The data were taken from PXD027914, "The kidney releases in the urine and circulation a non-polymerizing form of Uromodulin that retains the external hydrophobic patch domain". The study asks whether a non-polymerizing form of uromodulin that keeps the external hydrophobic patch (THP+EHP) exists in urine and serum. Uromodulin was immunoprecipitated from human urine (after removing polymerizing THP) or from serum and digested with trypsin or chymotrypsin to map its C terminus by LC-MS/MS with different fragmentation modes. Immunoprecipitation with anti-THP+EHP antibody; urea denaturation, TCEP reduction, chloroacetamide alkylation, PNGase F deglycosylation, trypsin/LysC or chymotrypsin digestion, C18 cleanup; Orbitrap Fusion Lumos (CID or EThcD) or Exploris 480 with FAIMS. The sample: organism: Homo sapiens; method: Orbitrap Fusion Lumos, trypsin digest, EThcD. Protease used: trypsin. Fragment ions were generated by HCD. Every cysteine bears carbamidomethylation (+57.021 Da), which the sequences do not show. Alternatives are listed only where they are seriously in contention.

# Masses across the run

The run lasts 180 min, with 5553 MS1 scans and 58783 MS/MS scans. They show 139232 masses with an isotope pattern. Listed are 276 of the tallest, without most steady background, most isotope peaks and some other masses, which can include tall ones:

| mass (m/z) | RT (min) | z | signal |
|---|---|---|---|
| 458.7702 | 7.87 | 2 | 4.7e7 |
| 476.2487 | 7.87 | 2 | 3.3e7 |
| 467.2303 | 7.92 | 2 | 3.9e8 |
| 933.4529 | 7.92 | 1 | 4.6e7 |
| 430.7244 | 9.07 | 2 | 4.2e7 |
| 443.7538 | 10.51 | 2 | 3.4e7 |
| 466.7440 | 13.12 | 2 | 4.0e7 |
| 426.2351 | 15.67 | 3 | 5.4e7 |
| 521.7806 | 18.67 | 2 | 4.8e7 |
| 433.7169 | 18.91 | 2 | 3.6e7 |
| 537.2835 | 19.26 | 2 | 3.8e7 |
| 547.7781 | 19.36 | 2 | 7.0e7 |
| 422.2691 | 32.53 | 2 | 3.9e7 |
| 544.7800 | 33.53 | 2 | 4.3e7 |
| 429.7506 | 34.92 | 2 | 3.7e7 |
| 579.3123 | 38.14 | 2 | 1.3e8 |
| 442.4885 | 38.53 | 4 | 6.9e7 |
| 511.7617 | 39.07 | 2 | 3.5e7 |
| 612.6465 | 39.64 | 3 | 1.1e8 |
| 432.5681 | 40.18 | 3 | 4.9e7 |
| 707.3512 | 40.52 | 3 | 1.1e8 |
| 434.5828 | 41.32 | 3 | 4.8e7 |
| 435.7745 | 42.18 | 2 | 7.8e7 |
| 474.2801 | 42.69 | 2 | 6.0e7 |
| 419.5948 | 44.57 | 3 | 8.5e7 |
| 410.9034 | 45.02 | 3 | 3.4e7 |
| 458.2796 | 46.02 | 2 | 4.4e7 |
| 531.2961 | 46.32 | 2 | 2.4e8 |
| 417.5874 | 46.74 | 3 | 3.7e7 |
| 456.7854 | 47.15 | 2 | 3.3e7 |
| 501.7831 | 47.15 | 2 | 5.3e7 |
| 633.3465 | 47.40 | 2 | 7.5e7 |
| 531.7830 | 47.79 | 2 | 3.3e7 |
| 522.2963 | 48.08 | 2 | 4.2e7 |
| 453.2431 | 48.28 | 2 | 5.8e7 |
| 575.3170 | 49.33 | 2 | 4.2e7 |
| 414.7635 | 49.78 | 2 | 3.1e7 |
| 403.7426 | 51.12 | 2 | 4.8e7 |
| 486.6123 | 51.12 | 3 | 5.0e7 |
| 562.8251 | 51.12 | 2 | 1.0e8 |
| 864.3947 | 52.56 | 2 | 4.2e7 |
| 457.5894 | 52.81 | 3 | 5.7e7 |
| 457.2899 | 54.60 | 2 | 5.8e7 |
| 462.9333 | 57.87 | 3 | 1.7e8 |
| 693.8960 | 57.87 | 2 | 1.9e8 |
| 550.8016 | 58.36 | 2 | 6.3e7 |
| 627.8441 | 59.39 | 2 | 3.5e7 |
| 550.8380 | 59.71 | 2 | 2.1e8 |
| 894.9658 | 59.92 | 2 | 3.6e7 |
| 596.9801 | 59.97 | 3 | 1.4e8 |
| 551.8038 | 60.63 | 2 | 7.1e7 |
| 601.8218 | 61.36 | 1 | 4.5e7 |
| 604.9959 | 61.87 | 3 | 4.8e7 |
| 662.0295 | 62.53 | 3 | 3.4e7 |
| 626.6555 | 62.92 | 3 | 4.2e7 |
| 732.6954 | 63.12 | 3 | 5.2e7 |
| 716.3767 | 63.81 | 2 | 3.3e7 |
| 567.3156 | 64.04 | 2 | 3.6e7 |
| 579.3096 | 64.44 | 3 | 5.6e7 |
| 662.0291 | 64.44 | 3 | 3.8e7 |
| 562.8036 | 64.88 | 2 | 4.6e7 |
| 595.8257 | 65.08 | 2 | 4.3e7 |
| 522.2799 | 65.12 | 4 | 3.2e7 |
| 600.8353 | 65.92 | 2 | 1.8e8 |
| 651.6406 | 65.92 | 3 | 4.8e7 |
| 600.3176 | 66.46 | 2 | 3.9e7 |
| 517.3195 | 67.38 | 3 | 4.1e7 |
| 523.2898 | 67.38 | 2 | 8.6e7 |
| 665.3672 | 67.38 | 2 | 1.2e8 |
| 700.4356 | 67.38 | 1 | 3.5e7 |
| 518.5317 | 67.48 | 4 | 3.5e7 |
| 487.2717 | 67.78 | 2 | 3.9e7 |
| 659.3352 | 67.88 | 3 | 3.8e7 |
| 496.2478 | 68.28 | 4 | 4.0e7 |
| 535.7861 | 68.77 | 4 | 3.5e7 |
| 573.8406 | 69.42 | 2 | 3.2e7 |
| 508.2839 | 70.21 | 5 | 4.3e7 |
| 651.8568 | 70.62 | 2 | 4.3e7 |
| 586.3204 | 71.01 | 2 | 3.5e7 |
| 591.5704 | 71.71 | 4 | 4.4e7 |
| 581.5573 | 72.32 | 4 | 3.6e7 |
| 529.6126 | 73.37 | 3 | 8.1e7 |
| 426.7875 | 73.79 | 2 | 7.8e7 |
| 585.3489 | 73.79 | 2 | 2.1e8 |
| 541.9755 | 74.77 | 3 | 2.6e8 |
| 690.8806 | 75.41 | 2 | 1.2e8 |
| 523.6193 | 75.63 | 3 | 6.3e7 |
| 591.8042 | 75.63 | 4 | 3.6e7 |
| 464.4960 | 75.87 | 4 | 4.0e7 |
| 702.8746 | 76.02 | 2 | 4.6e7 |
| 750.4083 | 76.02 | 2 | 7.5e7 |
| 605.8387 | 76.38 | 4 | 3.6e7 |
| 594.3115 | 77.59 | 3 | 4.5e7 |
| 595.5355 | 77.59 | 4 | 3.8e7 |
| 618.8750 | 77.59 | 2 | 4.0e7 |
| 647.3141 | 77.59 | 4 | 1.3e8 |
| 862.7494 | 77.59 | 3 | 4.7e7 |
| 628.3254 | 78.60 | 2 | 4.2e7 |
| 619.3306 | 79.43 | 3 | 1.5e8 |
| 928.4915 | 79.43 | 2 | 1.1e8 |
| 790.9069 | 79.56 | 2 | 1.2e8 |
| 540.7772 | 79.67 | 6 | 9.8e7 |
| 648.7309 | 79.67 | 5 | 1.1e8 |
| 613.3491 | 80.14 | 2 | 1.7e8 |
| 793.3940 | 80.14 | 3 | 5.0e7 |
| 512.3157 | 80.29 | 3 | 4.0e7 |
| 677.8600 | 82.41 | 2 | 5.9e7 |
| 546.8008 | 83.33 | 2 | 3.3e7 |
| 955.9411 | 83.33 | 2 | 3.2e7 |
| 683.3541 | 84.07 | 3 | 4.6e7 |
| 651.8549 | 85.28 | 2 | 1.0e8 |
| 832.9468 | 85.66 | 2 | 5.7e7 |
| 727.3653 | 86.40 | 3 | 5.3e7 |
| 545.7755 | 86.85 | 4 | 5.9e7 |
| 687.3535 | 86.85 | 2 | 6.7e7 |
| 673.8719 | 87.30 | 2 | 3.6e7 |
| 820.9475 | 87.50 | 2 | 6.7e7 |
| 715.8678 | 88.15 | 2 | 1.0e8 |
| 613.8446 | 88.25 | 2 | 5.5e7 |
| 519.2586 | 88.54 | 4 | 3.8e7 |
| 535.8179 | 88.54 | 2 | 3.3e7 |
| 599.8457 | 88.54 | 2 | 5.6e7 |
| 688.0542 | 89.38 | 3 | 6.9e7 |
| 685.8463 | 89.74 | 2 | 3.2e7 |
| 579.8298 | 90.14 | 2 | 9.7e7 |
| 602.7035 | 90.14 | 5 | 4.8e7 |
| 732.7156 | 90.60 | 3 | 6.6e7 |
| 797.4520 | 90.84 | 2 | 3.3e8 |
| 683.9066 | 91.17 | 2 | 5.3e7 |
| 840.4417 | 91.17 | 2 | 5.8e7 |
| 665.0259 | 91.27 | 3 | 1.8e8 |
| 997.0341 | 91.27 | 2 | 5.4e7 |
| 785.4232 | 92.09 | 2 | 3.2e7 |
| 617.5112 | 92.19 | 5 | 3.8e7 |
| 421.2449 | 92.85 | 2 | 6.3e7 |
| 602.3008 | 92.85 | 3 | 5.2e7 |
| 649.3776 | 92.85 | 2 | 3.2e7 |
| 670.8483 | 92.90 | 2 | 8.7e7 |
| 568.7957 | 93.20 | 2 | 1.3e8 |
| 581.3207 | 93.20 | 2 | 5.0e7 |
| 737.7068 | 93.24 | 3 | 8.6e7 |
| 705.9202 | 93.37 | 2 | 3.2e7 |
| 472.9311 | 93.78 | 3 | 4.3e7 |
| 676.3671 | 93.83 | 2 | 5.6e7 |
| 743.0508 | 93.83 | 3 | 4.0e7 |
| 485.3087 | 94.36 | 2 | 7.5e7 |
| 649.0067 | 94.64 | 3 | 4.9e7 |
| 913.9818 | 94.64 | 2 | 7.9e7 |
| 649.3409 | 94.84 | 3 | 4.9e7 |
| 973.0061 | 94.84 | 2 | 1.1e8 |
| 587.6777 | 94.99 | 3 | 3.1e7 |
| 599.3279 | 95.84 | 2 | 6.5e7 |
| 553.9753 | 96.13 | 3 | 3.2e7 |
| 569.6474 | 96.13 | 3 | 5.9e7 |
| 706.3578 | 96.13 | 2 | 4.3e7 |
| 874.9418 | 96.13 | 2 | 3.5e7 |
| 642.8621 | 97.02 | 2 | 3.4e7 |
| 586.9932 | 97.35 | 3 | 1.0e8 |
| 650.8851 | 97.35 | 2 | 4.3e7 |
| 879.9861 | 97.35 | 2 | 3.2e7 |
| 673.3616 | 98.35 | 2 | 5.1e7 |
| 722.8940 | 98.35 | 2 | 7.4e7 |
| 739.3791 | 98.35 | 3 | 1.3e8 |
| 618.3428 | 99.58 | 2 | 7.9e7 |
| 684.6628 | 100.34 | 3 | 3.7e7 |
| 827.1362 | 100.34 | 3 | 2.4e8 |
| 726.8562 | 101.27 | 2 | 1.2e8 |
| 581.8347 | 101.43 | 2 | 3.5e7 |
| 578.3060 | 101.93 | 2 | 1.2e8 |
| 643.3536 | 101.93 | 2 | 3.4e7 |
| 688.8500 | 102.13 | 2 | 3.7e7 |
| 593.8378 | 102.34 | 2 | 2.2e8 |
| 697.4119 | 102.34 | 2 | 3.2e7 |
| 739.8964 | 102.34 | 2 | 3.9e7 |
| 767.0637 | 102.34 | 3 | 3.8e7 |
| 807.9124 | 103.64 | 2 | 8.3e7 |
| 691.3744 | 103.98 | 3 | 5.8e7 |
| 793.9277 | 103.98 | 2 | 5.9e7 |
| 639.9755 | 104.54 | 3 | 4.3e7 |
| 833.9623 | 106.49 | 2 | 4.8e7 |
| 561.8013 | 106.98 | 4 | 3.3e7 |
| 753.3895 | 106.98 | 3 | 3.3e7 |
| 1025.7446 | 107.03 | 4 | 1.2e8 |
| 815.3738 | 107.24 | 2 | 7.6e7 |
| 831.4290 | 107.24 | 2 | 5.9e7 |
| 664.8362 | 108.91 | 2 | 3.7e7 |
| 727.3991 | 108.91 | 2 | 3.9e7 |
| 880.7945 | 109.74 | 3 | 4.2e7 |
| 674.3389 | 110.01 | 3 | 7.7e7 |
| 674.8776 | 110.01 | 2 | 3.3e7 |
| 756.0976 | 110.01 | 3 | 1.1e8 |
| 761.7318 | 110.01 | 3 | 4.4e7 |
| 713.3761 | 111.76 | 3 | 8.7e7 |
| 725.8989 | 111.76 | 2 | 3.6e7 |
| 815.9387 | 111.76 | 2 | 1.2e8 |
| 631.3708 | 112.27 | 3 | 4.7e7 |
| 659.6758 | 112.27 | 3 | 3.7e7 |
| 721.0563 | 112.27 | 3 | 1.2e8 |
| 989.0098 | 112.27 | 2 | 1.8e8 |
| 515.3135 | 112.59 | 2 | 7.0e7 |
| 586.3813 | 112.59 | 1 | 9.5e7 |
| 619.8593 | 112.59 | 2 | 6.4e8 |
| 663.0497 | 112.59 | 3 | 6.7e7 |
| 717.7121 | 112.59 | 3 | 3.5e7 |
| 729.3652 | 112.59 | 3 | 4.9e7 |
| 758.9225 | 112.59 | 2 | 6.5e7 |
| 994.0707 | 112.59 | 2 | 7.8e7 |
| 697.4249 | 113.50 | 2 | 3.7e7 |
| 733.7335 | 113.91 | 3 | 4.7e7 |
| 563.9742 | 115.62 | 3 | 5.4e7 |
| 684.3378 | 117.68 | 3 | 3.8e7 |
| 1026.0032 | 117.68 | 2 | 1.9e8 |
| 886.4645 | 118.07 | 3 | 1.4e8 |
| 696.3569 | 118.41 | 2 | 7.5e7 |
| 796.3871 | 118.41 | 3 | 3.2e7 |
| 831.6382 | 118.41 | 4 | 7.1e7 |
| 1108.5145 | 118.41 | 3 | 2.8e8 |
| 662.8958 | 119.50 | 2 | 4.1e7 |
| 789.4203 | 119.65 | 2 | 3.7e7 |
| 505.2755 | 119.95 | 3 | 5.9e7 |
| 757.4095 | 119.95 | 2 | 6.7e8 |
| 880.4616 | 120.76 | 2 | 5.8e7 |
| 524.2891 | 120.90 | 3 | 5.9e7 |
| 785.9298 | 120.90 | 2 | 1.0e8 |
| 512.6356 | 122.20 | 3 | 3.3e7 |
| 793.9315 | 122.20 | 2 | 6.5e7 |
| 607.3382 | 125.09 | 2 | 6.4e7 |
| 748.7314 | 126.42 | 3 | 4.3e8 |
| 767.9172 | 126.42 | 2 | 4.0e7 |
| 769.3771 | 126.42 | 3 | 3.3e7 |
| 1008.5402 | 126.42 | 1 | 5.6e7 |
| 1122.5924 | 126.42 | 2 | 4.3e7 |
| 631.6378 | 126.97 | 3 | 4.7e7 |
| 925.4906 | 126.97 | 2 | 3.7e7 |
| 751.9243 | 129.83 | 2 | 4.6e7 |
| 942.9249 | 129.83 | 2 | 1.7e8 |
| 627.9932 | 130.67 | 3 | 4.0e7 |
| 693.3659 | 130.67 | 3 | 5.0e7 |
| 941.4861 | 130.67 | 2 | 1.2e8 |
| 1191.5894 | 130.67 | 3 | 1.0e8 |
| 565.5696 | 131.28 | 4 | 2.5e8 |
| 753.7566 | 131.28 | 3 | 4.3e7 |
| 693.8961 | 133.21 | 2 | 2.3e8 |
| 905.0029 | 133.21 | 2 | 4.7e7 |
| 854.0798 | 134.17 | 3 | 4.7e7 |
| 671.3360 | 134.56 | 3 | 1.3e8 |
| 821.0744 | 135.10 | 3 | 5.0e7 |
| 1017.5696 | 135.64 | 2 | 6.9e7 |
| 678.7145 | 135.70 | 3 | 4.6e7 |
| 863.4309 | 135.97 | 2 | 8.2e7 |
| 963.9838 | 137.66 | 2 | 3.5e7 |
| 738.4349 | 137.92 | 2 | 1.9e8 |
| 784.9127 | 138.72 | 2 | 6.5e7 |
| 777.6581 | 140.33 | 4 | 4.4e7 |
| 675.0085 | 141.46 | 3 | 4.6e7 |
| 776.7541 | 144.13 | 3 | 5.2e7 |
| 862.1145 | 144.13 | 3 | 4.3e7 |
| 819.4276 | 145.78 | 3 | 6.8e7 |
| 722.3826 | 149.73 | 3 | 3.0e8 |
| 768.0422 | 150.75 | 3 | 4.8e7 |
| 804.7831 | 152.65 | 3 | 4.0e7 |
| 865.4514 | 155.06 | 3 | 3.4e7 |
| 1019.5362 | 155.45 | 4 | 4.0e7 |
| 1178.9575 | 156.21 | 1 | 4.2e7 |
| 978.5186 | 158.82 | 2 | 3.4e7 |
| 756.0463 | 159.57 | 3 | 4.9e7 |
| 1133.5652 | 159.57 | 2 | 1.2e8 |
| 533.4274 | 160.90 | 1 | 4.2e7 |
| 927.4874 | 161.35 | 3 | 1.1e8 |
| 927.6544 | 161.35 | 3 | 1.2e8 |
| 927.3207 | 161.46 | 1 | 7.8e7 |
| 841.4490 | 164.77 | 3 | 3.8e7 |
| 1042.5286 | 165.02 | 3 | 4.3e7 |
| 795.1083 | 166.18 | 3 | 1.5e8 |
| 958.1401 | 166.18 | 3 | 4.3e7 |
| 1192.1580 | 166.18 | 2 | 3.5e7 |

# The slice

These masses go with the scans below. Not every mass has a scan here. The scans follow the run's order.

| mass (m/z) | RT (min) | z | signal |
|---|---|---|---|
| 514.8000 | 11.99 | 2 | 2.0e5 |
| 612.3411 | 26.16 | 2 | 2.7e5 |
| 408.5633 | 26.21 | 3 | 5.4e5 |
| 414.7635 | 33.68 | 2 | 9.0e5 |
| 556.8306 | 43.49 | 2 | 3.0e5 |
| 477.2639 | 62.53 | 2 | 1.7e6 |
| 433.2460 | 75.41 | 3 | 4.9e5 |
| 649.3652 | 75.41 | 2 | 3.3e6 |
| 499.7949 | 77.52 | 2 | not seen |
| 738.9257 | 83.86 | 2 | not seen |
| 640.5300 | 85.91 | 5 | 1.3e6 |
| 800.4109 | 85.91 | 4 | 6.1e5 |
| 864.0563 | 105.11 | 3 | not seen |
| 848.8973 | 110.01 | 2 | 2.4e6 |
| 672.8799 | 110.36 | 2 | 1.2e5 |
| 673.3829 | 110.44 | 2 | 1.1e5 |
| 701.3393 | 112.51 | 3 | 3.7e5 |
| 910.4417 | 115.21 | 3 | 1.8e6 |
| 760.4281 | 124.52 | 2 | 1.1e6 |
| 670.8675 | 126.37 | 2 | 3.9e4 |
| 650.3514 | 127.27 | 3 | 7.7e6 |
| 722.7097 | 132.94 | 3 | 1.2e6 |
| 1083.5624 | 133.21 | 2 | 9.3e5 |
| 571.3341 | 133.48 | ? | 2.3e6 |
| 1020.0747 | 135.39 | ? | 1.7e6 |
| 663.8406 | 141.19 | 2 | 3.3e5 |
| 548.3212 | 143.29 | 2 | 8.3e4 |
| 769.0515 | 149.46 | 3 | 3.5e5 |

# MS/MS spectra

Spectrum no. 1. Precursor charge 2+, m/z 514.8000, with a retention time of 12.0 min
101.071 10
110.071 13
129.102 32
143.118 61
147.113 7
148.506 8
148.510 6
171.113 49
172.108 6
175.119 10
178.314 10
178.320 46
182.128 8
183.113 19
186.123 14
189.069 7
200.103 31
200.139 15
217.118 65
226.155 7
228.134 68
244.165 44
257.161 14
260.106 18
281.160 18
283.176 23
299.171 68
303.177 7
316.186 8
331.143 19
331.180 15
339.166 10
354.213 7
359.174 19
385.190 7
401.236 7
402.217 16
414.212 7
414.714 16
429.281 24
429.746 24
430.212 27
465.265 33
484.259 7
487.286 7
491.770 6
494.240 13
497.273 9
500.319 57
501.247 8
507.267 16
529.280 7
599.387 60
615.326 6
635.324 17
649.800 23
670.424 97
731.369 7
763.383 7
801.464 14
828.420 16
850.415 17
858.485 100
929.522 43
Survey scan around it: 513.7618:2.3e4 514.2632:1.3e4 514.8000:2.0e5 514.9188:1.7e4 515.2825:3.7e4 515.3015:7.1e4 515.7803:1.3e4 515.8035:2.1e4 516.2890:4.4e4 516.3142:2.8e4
Matched peaks: y1 +K at 147.113; y2 +P at 244.165; y4 +GK at 429.281; y5 +A at 500.319; y6 +V at 599.387; y7 +A at 670.424; y8 +M at 801.464; y8(2+) at 401.236; y9 +G at 858.485; y9(2+) at 429.746; y10 +A at 929.522; y10(2+) at 465.265; b2 +VA at 171.113; b3 +G at 228.134; b4 +M at 359.174; b5 +A at 430.212; b6 +V at 529.280; y1-18 at 129.102; y2-18 at 226.155; a2 at 143.118; a3 at 200.139; a4 at 331.180; a5 at 402.217; int. GK at 186.123; int. GM at 189.069; int. AGK at 257.161; int. AGM at 260.106; int. GKP at 283.176; int. AVAG at 299.171; int. AGMA at 331.143; int. AGKP at 354.213
Peptide candidates:
1. VAGMAVAGKPK - 99%

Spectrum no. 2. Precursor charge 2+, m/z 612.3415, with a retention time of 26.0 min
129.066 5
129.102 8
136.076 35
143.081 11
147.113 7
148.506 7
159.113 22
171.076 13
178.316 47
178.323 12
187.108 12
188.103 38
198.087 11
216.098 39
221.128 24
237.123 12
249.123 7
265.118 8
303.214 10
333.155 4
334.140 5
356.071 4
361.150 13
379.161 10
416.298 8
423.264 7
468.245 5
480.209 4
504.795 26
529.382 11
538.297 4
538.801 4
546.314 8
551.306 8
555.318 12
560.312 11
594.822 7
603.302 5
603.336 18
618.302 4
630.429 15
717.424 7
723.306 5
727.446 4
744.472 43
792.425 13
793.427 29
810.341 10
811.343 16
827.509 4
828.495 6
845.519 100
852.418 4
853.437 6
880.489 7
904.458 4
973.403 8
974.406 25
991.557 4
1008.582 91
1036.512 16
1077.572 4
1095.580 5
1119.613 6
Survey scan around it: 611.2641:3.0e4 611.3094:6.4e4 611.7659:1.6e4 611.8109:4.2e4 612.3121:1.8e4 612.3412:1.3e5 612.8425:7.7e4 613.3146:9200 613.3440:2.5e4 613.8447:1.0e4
Matched peaks: y1 +K at 147.113; y2 +R at 303.214; y3 +L at 416.298; y4 +L at 529.382; y5 +T at 630.429; y6 +N at 744.472; y7 +T at 845.519; y7(2+) at 423.264; y8 +Y at 1008.582; y8(2+) at 504.795; y9(2+) +T at 555.318; b2 +NT at 216.098; b3 +Y at 379.161; b4 +T at 480.209; b9 at 1077.572; y1-18 at 129.102; y6-17 at 727.446; y7-18 at 827.509; y7-17 at 828.495; y8-17 at 991.557; y9-18(2+) at 546.314; b2-18 at 198.087; b3-18 at 361.150; a2 at 188.103; precursor-18(2+) at 603.336; int. TY-28 at 237.123; int. TY at 265.118; imm Y at 136.076
Peptide candidates:
1. NTYTNTLLRK - 99%

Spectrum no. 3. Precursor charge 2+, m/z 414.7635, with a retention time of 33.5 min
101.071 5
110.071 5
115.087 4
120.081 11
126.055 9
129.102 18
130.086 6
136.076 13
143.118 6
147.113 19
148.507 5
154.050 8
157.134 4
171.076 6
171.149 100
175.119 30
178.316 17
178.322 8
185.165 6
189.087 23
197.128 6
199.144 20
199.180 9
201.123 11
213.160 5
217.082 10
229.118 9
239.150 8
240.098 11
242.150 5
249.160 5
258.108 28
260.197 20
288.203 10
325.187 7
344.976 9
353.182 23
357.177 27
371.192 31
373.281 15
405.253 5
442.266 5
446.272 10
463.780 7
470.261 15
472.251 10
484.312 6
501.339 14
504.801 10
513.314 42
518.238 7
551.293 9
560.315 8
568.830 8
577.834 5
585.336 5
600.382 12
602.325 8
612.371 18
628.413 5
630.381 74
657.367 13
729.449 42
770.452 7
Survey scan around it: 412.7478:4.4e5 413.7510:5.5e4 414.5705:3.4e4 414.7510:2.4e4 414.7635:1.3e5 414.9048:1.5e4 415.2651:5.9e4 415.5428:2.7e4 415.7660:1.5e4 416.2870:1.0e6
Matched peaks: y1 +K at 147.113; y2 +L at 260.197; y3 +L at 373.281; y4 +Q at 501.339; y5 +E at 630.381; y6 +V at 729.449; b2 +VV at 199.144; y1-18 at 129.102; y1-17 at 130.086; y4-17 at 484.312; y5-18 at 612.371; a2 at 171.149; int. EQL-18 at 353.182; int. VEQ at 357.177; int. EQL at 371.192; int. VEQL at 470.261; imm Q at 101.071
Peptide candidates:
1. VVEQLLK - 98%

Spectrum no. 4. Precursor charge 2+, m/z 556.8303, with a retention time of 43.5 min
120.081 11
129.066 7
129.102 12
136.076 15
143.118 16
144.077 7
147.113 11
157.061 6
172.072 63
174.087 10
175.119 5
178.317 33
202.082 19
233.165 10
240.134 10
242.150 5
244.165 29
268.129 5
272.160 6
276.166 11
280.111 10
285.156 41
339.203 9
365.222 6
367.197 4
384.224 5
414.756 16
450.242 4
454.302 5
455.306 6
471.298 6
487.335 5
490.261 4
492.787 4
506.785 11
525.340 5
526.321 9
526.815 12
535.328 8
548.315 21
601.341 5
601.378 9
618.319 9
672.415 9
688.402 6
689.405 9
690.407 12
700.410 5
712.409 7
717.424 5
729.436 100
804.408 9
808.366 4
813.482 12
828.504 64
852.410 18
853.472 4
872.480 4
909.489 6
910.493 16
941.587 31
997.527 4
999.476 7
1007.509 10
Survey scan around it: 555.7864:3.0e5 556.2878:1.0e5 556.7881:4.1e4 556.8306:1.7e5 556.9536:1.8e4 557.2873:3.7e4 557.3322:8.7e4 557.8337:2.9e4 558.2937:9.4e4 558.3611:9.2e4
Matched peaks: -
Peptide candidates: no peptide assigned

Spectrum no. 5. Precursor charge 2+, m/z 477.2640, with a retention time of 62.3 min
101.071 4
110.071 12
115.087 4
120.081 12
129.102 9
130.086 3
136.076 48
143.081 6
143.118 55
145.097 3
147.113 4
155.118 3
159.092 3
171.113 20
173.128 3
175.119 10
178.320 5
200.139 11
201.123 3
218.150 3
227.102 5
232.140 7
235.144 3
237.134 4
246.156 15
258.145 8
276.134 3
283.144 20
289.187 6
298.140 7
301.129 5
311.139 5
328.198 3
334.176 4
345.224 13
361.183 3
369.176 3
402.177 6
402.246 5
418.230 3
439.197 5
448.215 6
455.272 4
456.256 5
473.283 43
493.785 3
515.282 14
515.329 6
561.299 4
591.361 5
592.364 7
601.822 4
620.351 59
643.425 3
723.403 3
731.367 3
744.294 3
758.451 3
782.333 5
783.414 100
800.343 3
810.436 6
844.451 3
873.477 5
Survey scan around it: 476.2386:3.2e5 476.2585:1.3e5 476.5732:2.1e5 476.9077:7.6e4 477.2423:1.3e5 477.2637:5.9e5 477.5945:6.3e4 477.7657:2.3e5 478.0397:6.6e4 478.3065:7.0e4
Matched peaks: y1 +R at 175.119; y2 +G at 232.140; y3 +L at 345.224; y4 +Q at 473.283; y5 +F at 620.351; y6 +Y at 783.414; b2 +AV at 171.113; b3 +Y at 334.176; y3-17 at 328.198; y4-18 at 455.272; y4-17 at 456.256; a2 at 143.118; int. FQ at 276.134; int. YF-28 at 283.144; int. YF at 311.139; int. YFQ at 439.197; imm Q at 101.071; imm F at 120.081; imm Y at 136.076
Peptide candidates:
1. AVYFQLGR - 99%
Probable co-eluting peptide: TYHYFSLPEAAK (3+), giving y1 at 147.113; y2 at 218.150; y3 at 289.187; b3 at 402.177; y4 at 418.230; y5 at 515.282

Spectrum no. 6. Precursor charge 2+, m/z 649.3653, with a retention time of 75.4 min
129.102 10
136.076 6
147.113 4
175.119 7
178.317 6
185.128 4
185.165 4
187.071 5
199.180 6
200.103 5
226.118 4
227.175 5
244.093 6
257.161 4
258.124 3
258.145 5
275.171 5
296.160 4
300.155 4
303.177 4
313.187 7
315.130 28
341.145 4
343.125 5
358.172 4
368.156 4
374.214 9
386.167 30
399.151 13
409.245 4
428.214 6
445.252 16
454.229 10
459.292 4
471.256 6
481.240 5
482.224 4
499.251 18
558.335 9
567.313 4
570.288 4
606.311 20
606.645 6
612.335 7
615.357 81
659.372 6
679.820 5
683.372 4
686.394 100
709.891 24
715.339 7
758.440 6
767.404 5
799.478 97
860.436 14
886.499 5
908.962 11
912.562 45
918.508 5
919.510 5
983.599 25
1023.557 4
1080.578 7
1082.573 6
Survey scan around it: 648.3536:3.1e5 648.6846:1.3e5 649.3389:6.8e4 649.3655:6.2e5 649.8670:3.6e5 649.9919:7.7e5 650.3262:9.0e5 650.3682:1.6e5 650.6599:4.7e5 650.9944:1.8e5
Matched peaks: y1 +R at 175.119; y2 +Q at 303.177; y3 +A at 374.214; y4 +A at 445.252; y5 +L at 558.335; y6 +G at 615.357; y7 +A at 686.394; y8 +L at 799.478; y9 +L at 912.562; y10 +A at 983.599; b2 +AD at 187.071; b3 +Q at 315.130; b4 +A at 386.167; b5 +L at 499.251; b6 +L at 612.335; b7 +A at 683.372; b4-18 at 368.156; b5-18 at 481.240; b5-17 at 482.224; a4 at 358.172; a5 at 471.256; int. AL at 185.128; int. LL-28 at 199.180; int. QA at 200.103; int. LL at 227.175; int. DQ at 244.093; int. QAL at 313.187; int. DQAL at 428.214
Peptide candidates:
1. ADQALLAGLAAQR - 99%

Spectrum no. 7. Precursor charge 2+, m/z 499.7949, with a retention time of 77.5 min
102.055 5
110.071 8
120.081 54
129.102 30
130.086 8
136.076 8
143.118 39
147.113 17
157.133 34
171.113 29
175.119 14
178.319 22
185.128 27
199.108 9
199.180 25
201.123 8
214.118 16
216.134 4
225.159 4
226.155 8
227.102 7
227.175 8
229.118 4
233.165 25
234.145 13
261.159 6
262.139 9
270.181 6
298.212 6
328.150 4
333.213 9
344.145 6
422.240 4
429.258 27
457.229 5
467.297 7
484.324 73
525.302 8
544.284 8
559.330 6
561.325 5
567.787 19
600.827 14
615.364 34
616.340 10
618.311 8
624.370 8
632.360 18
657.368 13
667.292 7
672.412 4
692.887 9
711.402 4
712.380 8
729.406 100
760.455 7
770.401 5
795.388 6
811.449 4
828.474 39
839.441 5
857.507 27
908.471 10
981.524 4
Matched peaks: y1 +R at 175.119; y4 +PLV at 484.324; y5 +M at 615.364; y6 +N at 729.406; y7 +V at 828.474; b2 +GL at 171.113; b3 +V at 270.181; y4-17 at 467.297; y6-17 at 712.380; y7-17 at 811.449; a2 at 143.118
Peptide candidates:
1. GLVNMPLVR - 99%

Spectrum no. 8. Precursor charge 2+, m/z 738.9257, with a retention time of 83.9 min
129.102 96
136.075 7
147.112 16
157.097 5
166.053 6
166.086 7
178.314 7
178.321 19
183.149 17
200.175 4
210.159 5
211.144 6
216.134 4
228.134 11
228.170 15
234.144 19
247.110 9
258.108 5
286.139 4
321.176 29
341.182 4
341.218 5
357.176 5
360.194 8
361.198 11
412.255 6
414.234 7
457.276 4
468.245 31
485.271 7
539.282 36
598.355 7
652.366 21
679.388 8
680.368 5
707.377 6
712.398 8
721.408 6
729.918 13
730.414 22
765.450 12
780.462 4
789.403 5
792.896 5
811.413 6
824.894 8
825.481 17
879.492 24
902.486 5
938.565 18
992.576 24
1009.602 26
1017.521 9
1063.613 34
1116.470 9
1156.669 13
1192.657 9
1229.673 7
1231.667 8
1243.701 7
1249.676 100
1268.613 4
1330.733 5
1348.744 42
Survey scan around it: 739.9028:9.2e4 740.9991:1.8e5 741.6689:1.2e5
Matched peaks: y1 +K at 147.112; y2 +S at 234.144; y3 +S at 321.176; y4 +F at 468.245; y5 +A at 539.282; y6 +L at 652.366; y7 +L at 765.450; y8 +N at 879.492; y9 +L at 992.576; y10 +A at 1063.613; y11 +E at 1192.657; y12 +G at 1249.676; y13 +V at 1348.744; b2 +KV at 228.170; b4 +GE at 414.234; b5 +A at 485.271; b6 +L at 598.355; b7 +N at 712.398; b8 +L at 825.481; b9 +L at 938.565; b10 +A at 1009.602; b11 +F at 1156.669; b12 +S at 1243.701; b13 +S at 1330.733; y1-18 at 129.102; y2-18 at 216.134; y12-18 at 1231.667; b2-18 at 210.159; b2-17 at 211.144; a2 at 200.175; a5 at 457.276; precursor-18(2+) at 729.918; precursor-17(2+) at 730.414; int. VG at 157.097; int. LN at 228.134; int. GEA at 258.108; int. VGE at 286.139; int. LNL at 341.218; int. VGEA at 357.176; int. ALNL at 412.255
Peptide candidates:
1. KVGEALNLLAFSSK - 99%

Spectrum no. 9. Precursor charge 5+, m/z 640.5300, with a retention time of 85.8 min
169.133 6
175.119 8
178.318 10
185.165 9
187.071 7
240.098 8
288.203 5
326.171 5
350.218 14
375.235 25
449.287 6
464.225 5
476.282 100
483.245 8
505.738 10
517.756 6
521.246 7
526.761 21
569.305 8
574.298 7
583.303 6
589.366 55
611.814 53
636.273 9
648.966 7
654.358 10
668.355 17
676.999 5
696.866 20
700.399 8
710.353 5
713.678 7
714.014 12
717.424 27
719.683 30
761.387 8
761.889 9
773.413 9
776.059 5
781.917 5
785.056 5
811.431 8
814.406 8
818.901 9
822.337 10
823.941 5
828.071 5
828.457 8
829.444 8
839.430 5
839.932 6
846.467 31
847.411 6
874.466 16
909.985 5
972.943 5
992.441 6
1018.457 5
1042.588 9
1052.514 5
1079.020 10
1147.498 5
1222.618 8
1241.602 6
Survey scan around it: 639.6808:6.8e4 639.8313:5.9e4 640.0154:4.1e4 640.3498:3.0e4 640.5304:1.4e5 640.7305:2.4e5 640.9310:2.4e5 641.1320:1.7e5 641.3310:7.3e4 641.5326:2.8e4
Matched peaks: y1 +R at 175.119; y2 +L at 288.203; y3 +S at 375.235; y4 +T at 476.282; y5 +L at 589.366; y6 +Q at 717.424; y7 +E at 846.467; y9 +PV at 1042.588; y11(2+) +HQ at 654.358; y14(2+) +GPT at 781.917; y15(2+) +D at 839.430; b3 +VIH at 350.218; b4 +V at 449.287; b8(2+) at 483.245; b9 +S at 1052.514; b9(2+) at 526.761; b10(2+) +I at 583.303; b11 +G at 1222.618; b11(2+) at 611.814; b12(2+) +L at 668.355; b13(2+) +G at 696.866; b14(2+) +E at 761.387; b15(2+) +D at 818.901; b16(2+) +G at 847.411; b19(3+) +PTH at 676.999; b20(2+) +Q at 1079.020; b20(3+) at 719.683; b22(3+) +PV at 785.056; b23(2+) +E at 1241.602; b23(3+) at 828.071; y6-17 at 700.399; y7-18 at 828.457; y7-17 at 829.444; b9-18(2+) at 517.756; b10-18(2+) at 574.298; a2 at 185.165; int. GE at 187.071; int. PVE at 326.171; int. PTHQ at 464.225; b14(2+) iso1 at 761.889; y15(2+) iso1 at 839.932
Peptide candidates:
1. VIHVYTHDSIGLGEDGPTHQPVEQLTSLR - 99%

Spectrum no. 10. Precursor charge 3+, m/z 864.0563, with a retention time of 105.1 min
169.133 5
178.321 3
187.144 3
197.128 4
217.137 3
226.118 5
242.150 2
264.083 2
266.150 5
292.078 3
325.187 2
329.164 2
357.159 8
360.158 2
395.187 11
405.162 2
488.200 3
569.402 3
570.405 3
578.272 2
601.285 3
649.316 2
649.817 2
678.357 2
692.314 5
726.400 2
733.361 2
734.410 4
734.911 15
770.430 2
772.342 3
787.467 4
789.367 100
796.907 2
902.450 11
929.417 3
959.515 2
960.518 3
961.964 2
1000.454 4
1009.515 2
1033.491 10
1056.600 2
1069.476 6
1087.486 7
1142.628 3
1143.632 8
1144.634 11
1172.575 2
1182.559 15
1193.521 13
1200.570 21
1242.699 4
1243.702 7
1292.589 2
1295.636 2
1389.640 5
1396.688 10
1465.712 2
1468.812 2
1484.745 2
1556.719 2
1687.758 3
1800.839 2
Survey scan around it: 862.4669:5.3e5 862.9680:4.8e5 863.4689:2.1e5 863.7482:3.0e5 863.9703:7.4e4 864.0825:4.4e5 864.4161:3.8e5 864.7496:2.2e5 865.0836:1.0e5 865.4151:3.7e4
Matched peaks: y5 at 733.361; y11 at 1295.636; y12 +T at 1396.688; y14(2+) +PV at 796.907; y17(2+) +SEN at 961.964
Peptide candidates:
1. MGEDAYSENPVTSGAFTVDEWRK as its M+1 isotope - 60%
2. another sequence or form - 40%

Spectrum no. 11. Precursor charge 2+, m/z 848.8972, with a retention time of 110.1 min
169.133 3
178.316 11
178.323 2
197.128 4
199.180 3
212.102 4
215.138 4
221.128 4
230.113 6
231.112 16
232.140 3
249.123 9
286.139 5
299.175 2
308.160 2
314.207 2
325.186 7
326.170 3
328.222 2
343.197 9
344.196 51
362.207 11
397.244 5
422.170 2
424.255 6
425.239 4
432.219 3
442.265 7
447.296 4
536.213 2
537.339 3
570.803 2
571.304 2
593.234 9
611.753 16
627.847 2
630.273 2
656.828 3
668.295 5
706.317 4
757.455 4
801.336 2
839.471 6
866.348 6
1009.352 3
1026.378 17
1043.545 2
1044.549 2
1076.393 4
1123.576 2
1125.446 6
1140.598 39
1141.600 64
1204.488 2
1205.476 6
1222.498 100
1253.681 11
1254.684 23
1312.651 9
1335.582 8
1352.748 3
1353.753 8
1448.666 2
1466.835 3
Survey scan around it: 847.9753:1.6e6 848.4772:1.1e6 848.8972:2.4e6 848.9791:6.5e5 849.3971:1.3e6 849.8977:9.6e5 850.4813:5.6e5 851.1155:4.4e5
Matched peaks: y3 +CDK at 422.170; y4 +N at 536.213; y5 +G at 593.234; y6 +L at 706.317; y7 +C at 866.348; y8 +C at 1026.378; y9 +V at 1125.446; y10 +P at 1222.498; y10(2+) at 611.753; y11 +L at 1335.582; y11(2+) at 668.295; y12 +L at 1448.666; b2 +FT at 249.123; b3 +L at 362.207; y8-17 at 1009.352; y10-18 at 1204.488; y10-17 at 1205.476; b2-18 at 231.112; b3-18 at 344.196; a2 at 221.128; int. PV-28 at 169.133; int. PV at 197.128; int. TL at 215.138; int. TLL at 328.222; int. PVCCL at 630.273
Peptide candidates:
1. FTLLPVCCLGNCDK - 99%

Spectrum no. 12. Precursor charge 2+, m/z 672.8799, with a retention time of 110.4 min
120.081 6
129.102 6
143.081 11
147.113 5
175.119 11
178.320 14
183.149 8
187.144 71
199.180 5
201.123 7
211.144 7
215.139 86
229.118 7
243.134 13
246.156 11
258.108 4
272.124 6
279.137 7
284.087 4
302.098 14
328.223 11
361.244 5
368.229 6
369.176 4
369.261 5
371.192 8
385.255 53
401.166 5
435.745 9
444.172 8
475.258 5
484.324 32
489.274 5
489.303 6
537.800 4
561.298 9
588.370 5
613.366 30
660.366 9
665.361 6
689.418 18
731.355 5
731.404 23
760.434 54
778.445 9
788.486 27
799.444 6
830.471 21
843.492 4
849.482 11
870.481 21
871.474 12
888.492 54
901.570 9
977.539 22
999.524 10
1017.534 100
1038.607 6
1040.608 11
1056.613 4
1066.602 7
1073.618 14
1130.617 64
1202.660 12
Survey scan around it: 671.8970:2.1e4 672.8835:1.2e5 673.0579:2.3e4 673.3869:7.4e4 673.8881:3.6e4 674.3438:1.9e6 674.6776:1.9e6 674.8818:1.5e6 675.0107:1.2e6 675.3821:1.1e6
Matched peaks: y1 +R at 175.119; y3 +PI at 385.255; y4 +V at 484.324; y5 +E at 613.366; y6 +F at 760.434; y7 +Q at 888.492; y8 +E at 1017.534; y9 +I at 1130.617; b2 +TL at 215.139; b3 +I at 328.223; y3-17 at 368.229; y7-18 at 870.481; y7-17 at 871.474; y7-18(2+) at 435.745; y8-18 at 999.524; a2 at 187.144; int. PI-28 at 183.149; int. EV-28 at 201.123; int. PI at 211.144; int. EV at 229.118; int. IE at 243.134; int. EQ at 258.108; int. IEQ at 371.192; imm F at 120.081
Peptide candidates:
1. TLIEQFEVPIR - 99%

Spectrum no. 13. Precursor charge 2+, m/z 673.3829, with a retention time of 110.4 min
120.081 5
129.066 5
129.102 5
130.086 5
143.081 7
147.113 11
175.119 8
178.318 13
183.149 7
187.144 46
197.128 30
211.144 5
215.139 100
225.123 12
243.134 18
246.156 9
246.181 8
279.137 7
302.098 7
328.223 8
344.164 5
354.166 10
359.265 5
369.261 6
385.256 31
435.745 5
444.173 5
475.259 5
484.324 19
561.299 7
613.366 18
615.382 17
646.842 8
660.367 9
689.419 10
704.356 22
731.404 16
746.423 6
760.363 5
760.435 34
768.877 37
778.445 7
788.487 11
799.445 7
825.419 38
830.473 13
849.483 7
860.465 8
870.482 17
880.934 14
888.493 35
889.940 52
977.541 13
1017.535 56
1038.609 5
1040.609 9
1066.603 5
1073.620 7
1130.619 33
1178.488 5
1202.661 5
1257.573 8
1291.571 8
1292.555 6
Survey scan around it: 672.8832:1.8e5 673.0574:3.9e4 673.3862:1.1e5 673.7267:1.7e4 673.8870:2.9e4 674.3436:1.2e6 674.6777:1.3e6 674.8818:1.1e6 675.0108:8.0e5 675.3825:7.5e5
Matched peaks: y1 +R at 175.119; y3 +PI at 385.256; y4 +V at 484.324; y5 +E at 613.366; y6 +F at 760.435; y7 +Q at 888.493; y8 +E at 1017.535; y9 +I at 1130.619; b2 +TL at 215.139; b3 +I at 328.223; y7-18 at 870.482; y7-18(2+) at 435.745; b2-18 at 197.128; a2 at 187.144; int. PI-28 at 183.149; int. PI at 211.144; int. IE-18 at 225.123; int. IE at 243.134; imm F at 120.081
Peptide candidates:
1. TLIEQFEVPIR as its M+1 isotope - 99%

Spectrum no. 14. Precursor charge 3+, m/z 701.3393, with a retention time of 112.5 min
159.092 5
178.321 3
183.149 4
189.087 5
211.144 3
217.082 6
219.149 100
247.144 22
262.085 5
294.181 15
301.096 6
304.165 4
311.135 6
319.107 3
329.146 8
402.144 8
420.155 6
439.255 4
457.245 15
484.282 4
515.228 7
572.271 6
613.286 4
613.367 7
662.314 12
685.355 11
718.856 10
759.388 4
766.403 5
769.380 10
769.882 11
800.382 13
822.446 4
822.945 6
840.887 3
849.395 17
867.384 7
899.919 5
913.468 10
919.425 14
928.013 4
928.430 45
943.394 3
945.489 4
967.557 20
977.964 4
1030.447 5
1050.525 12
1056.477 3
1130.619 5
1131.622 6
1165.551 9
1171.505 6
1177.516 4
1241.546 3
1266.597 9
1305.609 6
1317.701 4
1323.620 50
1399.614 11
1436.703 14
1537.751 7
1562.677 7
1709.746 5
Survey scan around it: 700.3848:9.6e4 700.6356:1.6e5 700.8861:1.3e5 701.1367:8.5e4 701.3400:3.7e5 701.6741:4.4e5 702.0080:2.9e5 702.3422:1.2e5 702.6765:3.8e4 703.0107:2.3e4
Matched peaks: y2 +FK at 294.181; y3 +Y at 457.245; y4 +D at 572.271; y5 +L at 685.355; y6 +D at 800.382; y7 +L at 913.468; y8 +H at 1050.525; y9 +D at 1165.551; y10 +T at 1266.597; y11 +G at 1323.620; y11(2+) at 662.314; y12 +I at 1436.703; y12(2+) at 718.856; y13 +T at 1537.751; y13(2+) at 769.380; y14(2+) +C at 849.395; y15(2+) +T at 899.919; y16(2+) +G at 928.430; y17(2+) +V at 977.964; b2 +FV at 247.144; b3 +G at 304.165; y11-18 at 1305.609; y14-17(2+) at 840.887; a2 at 219.149; int. TC at 262.085; int. GTC-18 at 301.096; int. GTC at 319.107; int. GTCT at 420.155; y13(2+) iso1 at 769.882
Peptide candidates:
1. FVGTCTIGTDHLDLDYFK - 90%
Probable co-eluting peptide: SELTKAEVSPLLDVWYPEKPINAAK (4+), giving b2 at 217.082; y6 at 613.367; b7 at 759.388; b9 at 945.489; y9 at 967.557; y10 at 1130.619

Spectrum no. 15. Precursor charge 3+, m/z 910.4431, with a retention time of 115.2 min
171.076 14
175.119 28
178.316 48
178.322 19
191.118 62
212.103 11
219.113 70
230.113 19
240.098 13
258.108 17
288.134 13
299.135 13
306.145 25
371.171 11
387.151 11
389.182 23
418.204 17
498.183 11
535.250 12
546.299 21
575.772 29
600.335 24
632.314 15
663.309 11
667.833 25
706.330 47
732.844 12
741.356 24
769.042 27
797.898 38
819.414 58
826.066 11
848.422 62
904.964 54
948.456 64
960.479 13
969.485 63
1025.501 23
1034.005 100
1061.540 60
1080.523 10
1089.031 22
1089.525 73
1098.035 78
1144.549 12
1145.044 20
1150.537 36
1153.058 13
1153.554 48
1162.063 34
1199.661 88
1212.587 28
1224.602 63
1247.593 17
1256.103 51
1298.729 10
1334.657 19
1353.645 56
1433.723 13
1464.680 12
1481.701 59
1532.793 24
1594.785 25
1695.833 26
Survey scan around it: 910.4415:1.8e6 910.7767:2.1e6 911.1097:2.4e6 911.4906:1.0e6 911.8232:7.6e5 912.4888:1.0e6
Matched peaks: y1 +R at 175.119; y3 +QD at 418.204; y4 +K at 546.299; y5 +C at 706.330; y6 +L at 819.414; y7 +E at 948.456; y8 +L at 1061.540; y9 +Y at 1224.602; y10 +E at 1353.645; y11 +Q at 1481.701; y11(2+) at 741.356; y12 +L at 1594.785; y12(2+) at 797.898; y13 +T at 1695.833; y13(2+) at 848.422; y14(2+) +L at 904.964; y15(2+) +E at 969.485; y16(2+) +E at 1034.005; y17(2+) +Q at 1098.035; y18(2+) +Q at 1162.063; y19(2+) +T at 1212.587; y20(2+) +S at 1256.103; b2 +FA at 219.113; b3 +S at 306.145; b5 +TQ at 535.250; b6 +Q at 663.309; y11-17 at 1464.680; y11-17(2+) at 732.844; y15-18(2+) at 960.479; y16-17(2+) at 1025.501; y17-18(2+) at 1089.031; y17-17(2+) at 1089.525; y18-18(2+) at 1153.058; y18-17(2+) at 1153.554; y20-17(2+) at 1247.593; b3-18 at 288.134; b4-18 at 389.182; a2 at 191.118; int. TQ-18 at 212.103; int. TQ at 230.113; int. QE-18 at 240.098; int. QE at 258.108; int. QEE at 387.151
Peptide candidates:
1. FASTQQEELTLQEYLELCKQDR - 99%

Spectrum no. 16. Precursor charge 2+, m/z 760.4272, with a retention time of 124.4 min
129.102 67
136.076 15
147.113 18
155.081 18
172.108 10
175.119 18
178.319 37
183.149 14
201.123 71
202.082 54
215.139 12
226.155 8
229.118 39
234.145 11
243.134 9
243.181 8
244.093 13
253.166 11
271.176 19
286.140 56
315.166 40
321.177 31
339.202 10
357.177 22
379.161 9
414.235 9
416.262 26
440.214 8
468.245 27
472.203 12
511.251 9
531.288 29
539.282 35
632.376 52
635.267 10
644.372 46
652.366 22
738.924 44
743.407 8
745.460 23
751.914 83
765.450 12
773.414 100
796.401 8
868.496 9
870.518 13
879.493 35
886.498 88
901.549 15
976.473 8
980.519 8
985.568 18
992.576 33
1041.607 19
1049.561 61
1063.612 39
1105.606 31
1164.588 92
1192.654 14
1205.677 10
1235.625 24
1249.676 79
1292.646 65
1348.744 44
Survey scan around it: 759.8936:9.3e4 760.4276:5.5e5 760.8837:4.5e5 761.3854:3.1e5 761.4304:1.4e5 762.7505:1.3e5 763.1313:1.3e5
Relative to scan 8, this peptide measures about 43.00 Da heavier. Recurring here: that scan's y6, y7, y8, y9, y10, y11, y12 and y13. Shifted by that mass: scan 8's b2 to 271.176.
Matched peaks: y1 +K at 147.113; y2 +S at 234.145; y3 +S at 321.177; y4 +F at 468.245; y5 +A at 539.282; y6 +L at 652.366; y7 +L at 765.450; y8 +N at 879.493; y9 +L at 992.576; y10 +A at 1063.612; y11 +E at 1192.654; y12 +G at 1249.676; y13 +V at 1348.744; b1 +[+43.0058]-K at 172.108; b2 +V at 271.176; y1-18 at 129.102; b2-18 at 253.166; b4-17 at 440.214; b5-17 at 511.251; a2 at 243.181; precursor-17(2+) at 751.914; int. VGE at 286.140; int. VGEA at 357.177
Peptide candidates:
1. [+43.0058]-KVGEALNLLAFSSK - 90%

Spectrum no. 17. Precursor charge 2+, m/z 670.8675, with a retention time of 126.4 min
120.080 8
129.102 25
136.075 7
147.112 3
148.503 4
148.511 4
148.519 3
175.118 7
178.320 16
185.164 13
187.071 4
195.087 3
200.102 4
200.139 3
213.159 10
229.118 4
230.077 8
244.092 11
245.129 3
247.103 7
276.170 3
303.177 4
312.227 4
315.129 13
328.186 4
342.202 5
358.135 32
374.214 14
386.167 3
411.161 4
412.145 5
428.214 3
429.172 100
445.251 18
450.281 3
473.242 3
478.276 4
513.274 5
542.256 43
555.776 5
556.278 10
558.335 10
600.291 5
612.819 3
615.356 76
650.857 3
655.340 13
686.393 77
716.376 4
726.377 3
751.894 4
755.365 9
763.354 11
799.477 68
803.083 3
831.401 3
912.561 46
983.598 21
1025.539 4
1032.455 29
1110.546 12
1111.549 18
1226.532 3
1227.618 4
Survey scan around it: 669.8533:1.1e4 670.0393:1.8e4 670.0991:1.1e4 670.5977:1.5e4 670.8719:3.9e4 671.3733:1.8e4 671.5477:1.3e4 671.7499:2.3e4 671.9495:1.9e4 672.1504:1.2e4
Against scan 6, this peptide measures about 43.00 Da heavier. Shared peaks include that scan's y3, y4, y5, y6, y7, y8, y9 and y10. Shifted by that mass: scan 6's b2 to 230.077, b3 to 358.135, b4 to 429.172, b5 to 542.256, b6 to 655.340.
Matched peaks: y1 +R at 175.118; y2 +Q at 303.177; y3 +A at 374.214; y4 +A at 445.251; y5 +L at 558.335; y6 +G at 615.356; y7 +A at 686.393; y8 +L at 799.477; y9 +L at 912.561; y10 +A at 983.598; b2 +[+43.0058]-AD at 230.077; b3 +Q at 358.135; b4 +A at 429.172; b5 +L at 542.256; b6 +L at 655.340; b7 +A at 726.377; b4-18 at 411.161; b4-17 at 412.145; int. QA at 200.102; int. DQ at 244.092; int. DQA at 315.129; int. DQAL at 428.214
Peptide candidates:
1. [+43.0058]-ADQALLAGLAAQR - 85%
2. another sequence or form - 15%

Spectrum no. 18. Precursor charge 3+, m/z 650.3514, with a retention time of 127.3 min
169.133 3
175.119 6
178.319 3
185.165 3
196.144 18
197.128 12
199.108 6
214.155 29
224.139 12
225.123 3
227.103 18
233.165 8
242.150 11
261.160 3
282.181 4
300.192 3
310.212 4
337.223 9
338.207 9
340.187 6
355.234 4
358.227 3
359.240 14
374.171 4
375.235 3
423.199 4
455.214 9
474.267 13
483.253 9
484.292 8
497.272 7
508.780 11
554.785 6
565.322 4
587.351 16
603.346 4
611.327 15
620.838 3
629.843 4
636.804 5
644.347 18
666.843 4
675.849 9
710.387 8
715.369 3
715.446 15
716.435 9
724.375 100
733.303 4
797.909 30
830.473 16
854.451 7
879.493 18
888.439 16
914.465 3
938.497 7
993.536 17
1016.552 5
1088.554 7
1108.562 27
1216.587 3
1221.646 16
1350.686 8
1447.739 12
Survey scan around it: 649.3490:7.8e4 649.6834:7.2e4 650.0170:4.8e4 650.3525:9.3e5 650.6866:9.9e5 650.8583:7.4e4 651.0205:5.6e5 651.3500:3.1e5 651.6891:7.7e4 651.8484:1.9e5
Matched peaks: y1 +R at 175.119; y3 +AL at 359.240; y4 +D at 474.267; y5 +I at 587.351; y6 +K at 715.446; y6(2+) at 358.227; y7 +D at 830.473; y8 +Y at 993.536; y8(2+) at 497.272; y9 +D at 1108.562; y9(2+) at 554.785; y10 +I at 1221.646; y10(2+) at 611.327; y11 +E at 1350.686; y11(2+) at 675.849; y12 +P at 1447.739; y12(2+) at 724.375; y13(2+) +F at 797.909; y14(2+) +I at 854.451; b2 +QI at 242.150; b3 +I at 355.234; y11-18(2+) at 666.843; y12-18(2+) at 715.369; b2-18 at 224.139; b2-17 at 225.123; b3-18 at 337.223; b3-17 at 338.207; b4-18 at 484.292; b6-18 at 710.387; b8-18 at 938.497; b10-18 at 1216.587; a2 at 214.155; precursor-18(3+) at 644.347; int. PE-28 at 199.108; int. PE at 227.103; int. IF-28 at 233.165; int. IF at 261.160; int. PEI at 340.187; int. FPE at 374.171; int. PEID at 455.214; int. PEIDYD at 733.303
Peptide candidates:
1. QIIFPEIDYDKIDALR - 99%

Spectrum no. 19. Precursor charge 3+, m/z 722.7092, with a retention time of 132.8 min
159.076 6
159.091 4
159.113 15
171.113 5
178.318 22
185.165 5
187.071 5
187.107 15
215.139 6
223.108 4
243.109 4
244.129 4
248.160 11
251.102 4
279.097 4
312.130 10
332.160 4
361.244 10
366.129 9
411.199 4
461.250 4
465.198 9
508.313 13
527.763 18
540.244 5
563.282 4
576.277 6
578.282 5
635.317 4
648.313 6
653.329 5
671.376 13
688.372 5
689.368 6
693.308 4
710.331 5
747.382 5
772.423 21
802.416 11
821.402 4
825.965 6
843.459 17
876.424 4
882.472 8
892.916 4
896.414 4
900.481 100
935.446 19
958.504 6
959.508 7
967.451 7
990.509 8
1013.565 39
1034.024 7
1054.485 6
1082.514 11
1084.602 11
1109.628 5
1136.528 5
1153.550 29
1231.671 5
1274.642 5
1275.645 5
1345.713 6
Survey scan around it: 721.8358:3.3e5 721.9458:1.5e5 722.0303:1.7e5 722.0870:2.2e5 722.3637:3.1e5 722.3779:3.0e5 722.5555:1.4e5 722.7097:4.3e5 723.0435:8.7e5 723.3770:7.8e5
Matched peaks: y2 +TK at 248.160; y3 +L at 361.244; y4 +F at 508.313; y5 +Y at 671.376; y6 +T at 772.423; y7 +A at 843.459; y8 +G at 900.481; y9 +I at 1013.565; y10 +A at 1084.602; y11 +F at 1231.671; y12 +N at 1345.713; y17(2+) at 990.509; y18(2+) +S at 1034.024; b2 +VS at 187.107; b4 +YD at 465.198; b5 +I at 578.282; b6 +D at 693.308; b7 +K at 821.402; b8 +N at 935.446; b9 +F at 1082.514; b10 +A at 1153.550; y8-18 at 882.472; b3-18 at 332.160; b10-17 at 1136.528; b12-18(2+) at 653.329; a2 at 159.113; int. IG at 171.113; int. LT at 215.139; int. SY-28 at 223.108; int. DK at 244.129; int. SY at 251.102; int. YD at 279.097; int. SYD at 366.129; int. KNFA at 461.250
Peptide candidates:
1. VSYDIDKNFAIGATYFLTK - 50%
2. VSYDIDKNFALGATYFLTK - 50%
The sequence fits with Ile and with Leu.

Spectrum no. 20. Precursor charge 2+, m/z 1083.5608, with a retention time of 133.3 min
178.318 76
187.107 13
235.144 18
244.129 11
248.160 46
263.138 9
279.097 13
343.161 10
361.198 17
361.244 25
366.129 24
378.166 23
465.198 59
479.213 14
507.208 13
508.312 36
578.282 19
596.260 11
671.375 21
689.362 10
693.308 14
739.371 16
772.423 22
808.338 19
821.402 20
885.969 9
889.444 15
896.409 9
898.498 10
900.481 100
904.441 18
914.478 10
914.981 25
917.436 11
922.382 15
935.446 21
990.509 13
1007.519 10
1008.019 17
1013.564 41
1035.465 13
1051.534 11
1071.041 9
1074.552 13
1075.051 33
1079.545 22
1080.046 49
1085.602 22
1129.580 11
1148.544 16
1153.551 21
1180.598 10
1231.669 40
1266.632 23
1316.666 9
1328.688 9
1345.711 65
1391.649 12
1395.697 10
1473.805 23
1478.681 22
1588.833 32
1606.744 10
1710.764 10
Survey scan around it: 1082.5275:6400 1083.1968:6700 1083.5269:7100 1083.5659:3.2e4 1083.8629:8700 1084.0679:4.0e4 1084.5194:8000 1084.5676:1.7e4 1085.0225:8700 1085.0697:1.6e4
Matched peaks: y2 +TK at 248.160; y3 +L at 361.244; y4 +F at 508.312; y5 +Y at 671.375; y6 +T at 772.423; y8 +GA at 900.481; y9 +I at 1013.564; y11 +FA at 1231.669; y12 +N at 1345.711; y13 +K at 1473.805; y14 +D at 1588.833; y17(2+) +YDI at 990.509; b2 +VS at 187.107; b4 +YD at 465.198; b5 +I at 578.282; b6 +D at 693.308; b7 +K at 821.402; b8 +N at 935.446; b10 +FA at 1153.551; b11 +I at 1266.632; y12-17 at 1328.688; b8-18 at 917.436; b14-18(2+) at 739.371; precursor-18(2+) at 1074.552; precursor-17(2+) at 1075.051; int. DK at 244.129; int. YD at 279.097; int. SYD at 366.129; int. SYDI at 479.213; int. YDID at 507.208
Peptide candidates:
1. VSYDIDKNFAIGATYFLTK - 50%
2. VSYDIDKNFALGATYFLTK - 50%
The sequence fits with Ile and with Leu.

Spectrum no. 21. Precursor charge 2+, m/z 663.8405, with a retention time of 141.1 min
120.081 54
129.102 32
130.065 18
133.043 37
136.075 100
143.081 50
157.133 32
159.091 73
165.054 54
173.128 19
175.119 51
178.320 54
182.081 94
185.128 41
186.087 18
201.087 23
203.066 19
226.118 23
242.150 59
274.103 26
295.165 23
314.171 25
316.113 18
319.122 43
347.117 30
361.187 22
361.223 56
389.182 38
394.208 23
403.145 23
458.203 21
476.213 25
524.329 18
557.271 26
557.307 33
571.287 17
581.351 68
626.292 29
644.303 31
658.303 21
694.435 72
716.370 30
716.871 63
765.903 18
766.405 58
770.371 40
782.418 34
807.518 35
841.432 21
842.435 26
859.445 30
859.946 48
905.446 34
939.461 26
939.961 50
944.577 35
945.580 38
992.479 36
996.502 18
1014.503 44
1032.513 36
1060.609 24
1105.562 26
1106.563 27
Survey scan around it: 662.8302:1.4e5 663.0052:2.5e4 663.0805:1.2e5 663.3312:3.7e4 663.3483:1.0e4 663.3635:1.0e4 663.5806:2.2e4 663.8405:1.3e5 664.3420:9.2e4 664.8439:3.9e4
Matched peaks: y1 +Y at 182.081; y2 +I at 295.165; y7 at 770.371; b2 +AL at 185.128; b3 +G at 242.150; b6 +FPA at 557.307; b9 +PGA at 782.418; b11 +YS at 1032.513; b11-18 at 1014.503; a2 at 157.133; int. APG at 226.118; int. PGAY at 389.182; int. PAPGA at 394.208; int. PGAYS at 476.213; int. PAPGAY at 557.271; imm F at 120.081; imm Y at 136.075
Peptide candidates:
1. ALGFPAPGAYSIY - 99%

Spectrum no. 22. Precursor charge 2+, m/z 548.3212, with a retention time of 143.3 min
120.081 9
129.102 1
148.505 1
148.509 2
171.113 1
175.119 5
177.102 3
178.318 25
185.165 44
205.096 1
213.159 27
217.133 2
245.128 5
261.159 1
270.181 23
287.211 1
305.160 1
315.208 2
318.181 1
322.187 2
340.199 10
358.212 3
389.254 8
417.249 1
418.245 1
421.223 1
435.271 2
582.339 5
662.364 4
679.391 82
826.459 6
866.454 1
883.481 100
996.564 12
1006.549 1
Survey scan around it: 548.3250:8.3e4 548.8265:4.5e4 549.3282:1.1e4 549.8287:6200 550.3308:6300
Matched peaks: y1 +R at 175.119; y2 +F at 322.187; y3 +I at 435.271; y4 +F at 582.339; y5 +P at 679.391; y5(2+) at 340.199; y6 +F at 826.459; y7 +G at 883.481; y8 +L at 996.564; b2 +VL at 213.159; b3 +G at 270.181; b4 +F at 417.249; y2-17 at 305.160; y3-17 at 418.245; y5-17 at 662.364; y7-17 at 866.454; a2 at 185.165; a4 at 389.254; int. LG at 171.113; int. GF-28 at 177.102; int. GF at 205.096; int. FP-28 at 217.133; int. FP at 245.128; int. FI at 261.159; int. LGF at 318.181; int. PFI at 358.212; imm F at 120.081
Peptide candidates:
1. VLGFPFIFR - 99%

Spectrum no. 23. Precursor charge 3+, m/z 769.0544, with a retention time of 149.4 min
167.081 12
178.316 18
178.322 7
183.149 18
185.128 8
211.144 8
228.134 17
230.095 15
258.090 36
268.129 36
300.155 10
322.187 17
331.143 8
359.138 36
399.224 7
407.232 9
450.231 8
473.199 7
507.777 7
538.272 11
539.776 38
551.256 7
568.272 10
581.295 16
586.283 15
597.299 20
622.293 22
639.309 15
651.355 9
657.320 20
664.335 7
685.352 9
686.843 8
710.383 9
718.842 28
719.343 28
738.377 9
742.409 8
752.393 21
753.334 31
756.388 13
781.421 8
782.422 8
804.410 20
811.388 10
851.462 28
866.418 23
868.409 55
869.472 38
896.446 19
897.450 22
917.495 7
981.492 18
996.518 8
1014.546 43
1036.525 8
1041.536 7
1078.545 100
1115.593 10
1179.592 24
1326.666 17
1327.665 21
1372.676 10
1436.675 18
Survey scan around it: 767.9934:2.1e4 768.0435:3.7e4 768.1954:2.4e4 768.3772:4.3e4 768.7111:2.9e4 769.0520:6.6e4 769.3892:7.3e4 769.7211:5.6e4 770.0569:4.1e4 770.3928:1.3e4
Matched peaks: y2 +FR at 322.187; y4 +ND at 551.256; y5 +A at 622.293; y6 +M at 753.334; y7 +L at 866.418; y9 +GI at 1036.525; b2 +LN at 228.134; b9 at 1041.536; b12 +VEG at 1326.666; b12 iso1 at 1327.665
Peptide candidates:
1. LNVYTIHAEVEGILMANDFR - 90%

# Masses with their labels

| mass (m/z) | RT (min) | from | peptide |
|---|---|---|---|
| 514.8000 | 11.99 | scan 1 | VAGMAVAGKPK |
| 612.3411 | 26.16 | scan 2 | NTYTNTLLRK |
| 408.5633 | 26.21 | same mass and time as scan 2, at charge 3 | NTYTNTLLRK |
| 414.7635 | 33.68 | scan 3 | VVEQLLK |
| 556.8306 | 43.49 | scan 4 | unknown |
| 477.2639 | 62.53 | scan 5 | AVYFQLGR |
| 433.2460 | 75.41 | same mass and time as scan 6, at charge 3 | ADQALLAGLAAQR |
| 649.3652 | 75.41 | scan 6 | ADQALLAGLAAQR |
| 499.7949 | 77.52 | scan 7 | GLVNMPLVR |
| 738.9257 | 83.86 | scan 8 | KVGEALNLLAFSSK |
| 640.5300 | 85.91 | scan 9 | VIHVYTHDSIGLGEDGPTHQPVEQLTSLR |
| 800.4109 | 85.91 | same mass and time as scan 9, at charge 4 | VIHVYTHDSIGLGEDGPTHQPVEQLTSLR |
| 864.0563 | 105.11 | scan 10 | MGEDAYSENPVTSGAFTVDEWRK as its M+1 isotope (uncertain) |
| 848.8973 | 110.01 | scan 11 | FTLLPVCCLGNCDK |
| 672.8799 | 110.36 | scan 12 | TLIEQFEVPIR |
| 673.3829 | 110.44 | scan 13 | TLIEQFEVPIR as its M+1 isotope |
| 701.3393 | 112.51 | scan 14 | FVGTCTIGTDHLDLDYFK |
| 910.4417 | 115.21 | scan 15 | FASTQQEELTLQEYLELCKQDR |
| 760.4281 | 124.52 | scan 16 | [+43.0058]-KVGEALNLLAFSSK |
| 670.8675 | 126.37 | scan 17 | [+43.0058]-ADQALLAGLAAQR |
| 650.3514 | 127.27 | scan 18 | QIIFPEIDYDKIDALR |
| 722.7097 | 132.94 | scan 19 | VSYDIDKNFAIGATYFLTK (I or L uncertain) |
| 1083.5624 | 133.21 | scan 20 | VSYDIDKNFAIGATYFLTK (I or L uncertain) |
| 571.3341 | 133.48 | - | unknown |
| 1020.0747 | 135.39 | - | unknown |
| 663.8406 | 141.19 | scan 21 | ALGFPAPGAYSIY |
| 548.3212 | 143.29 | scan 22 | VLGFPFIFR |
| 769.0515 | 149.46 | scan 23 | LNVYTIHAEVEGILMANDFR |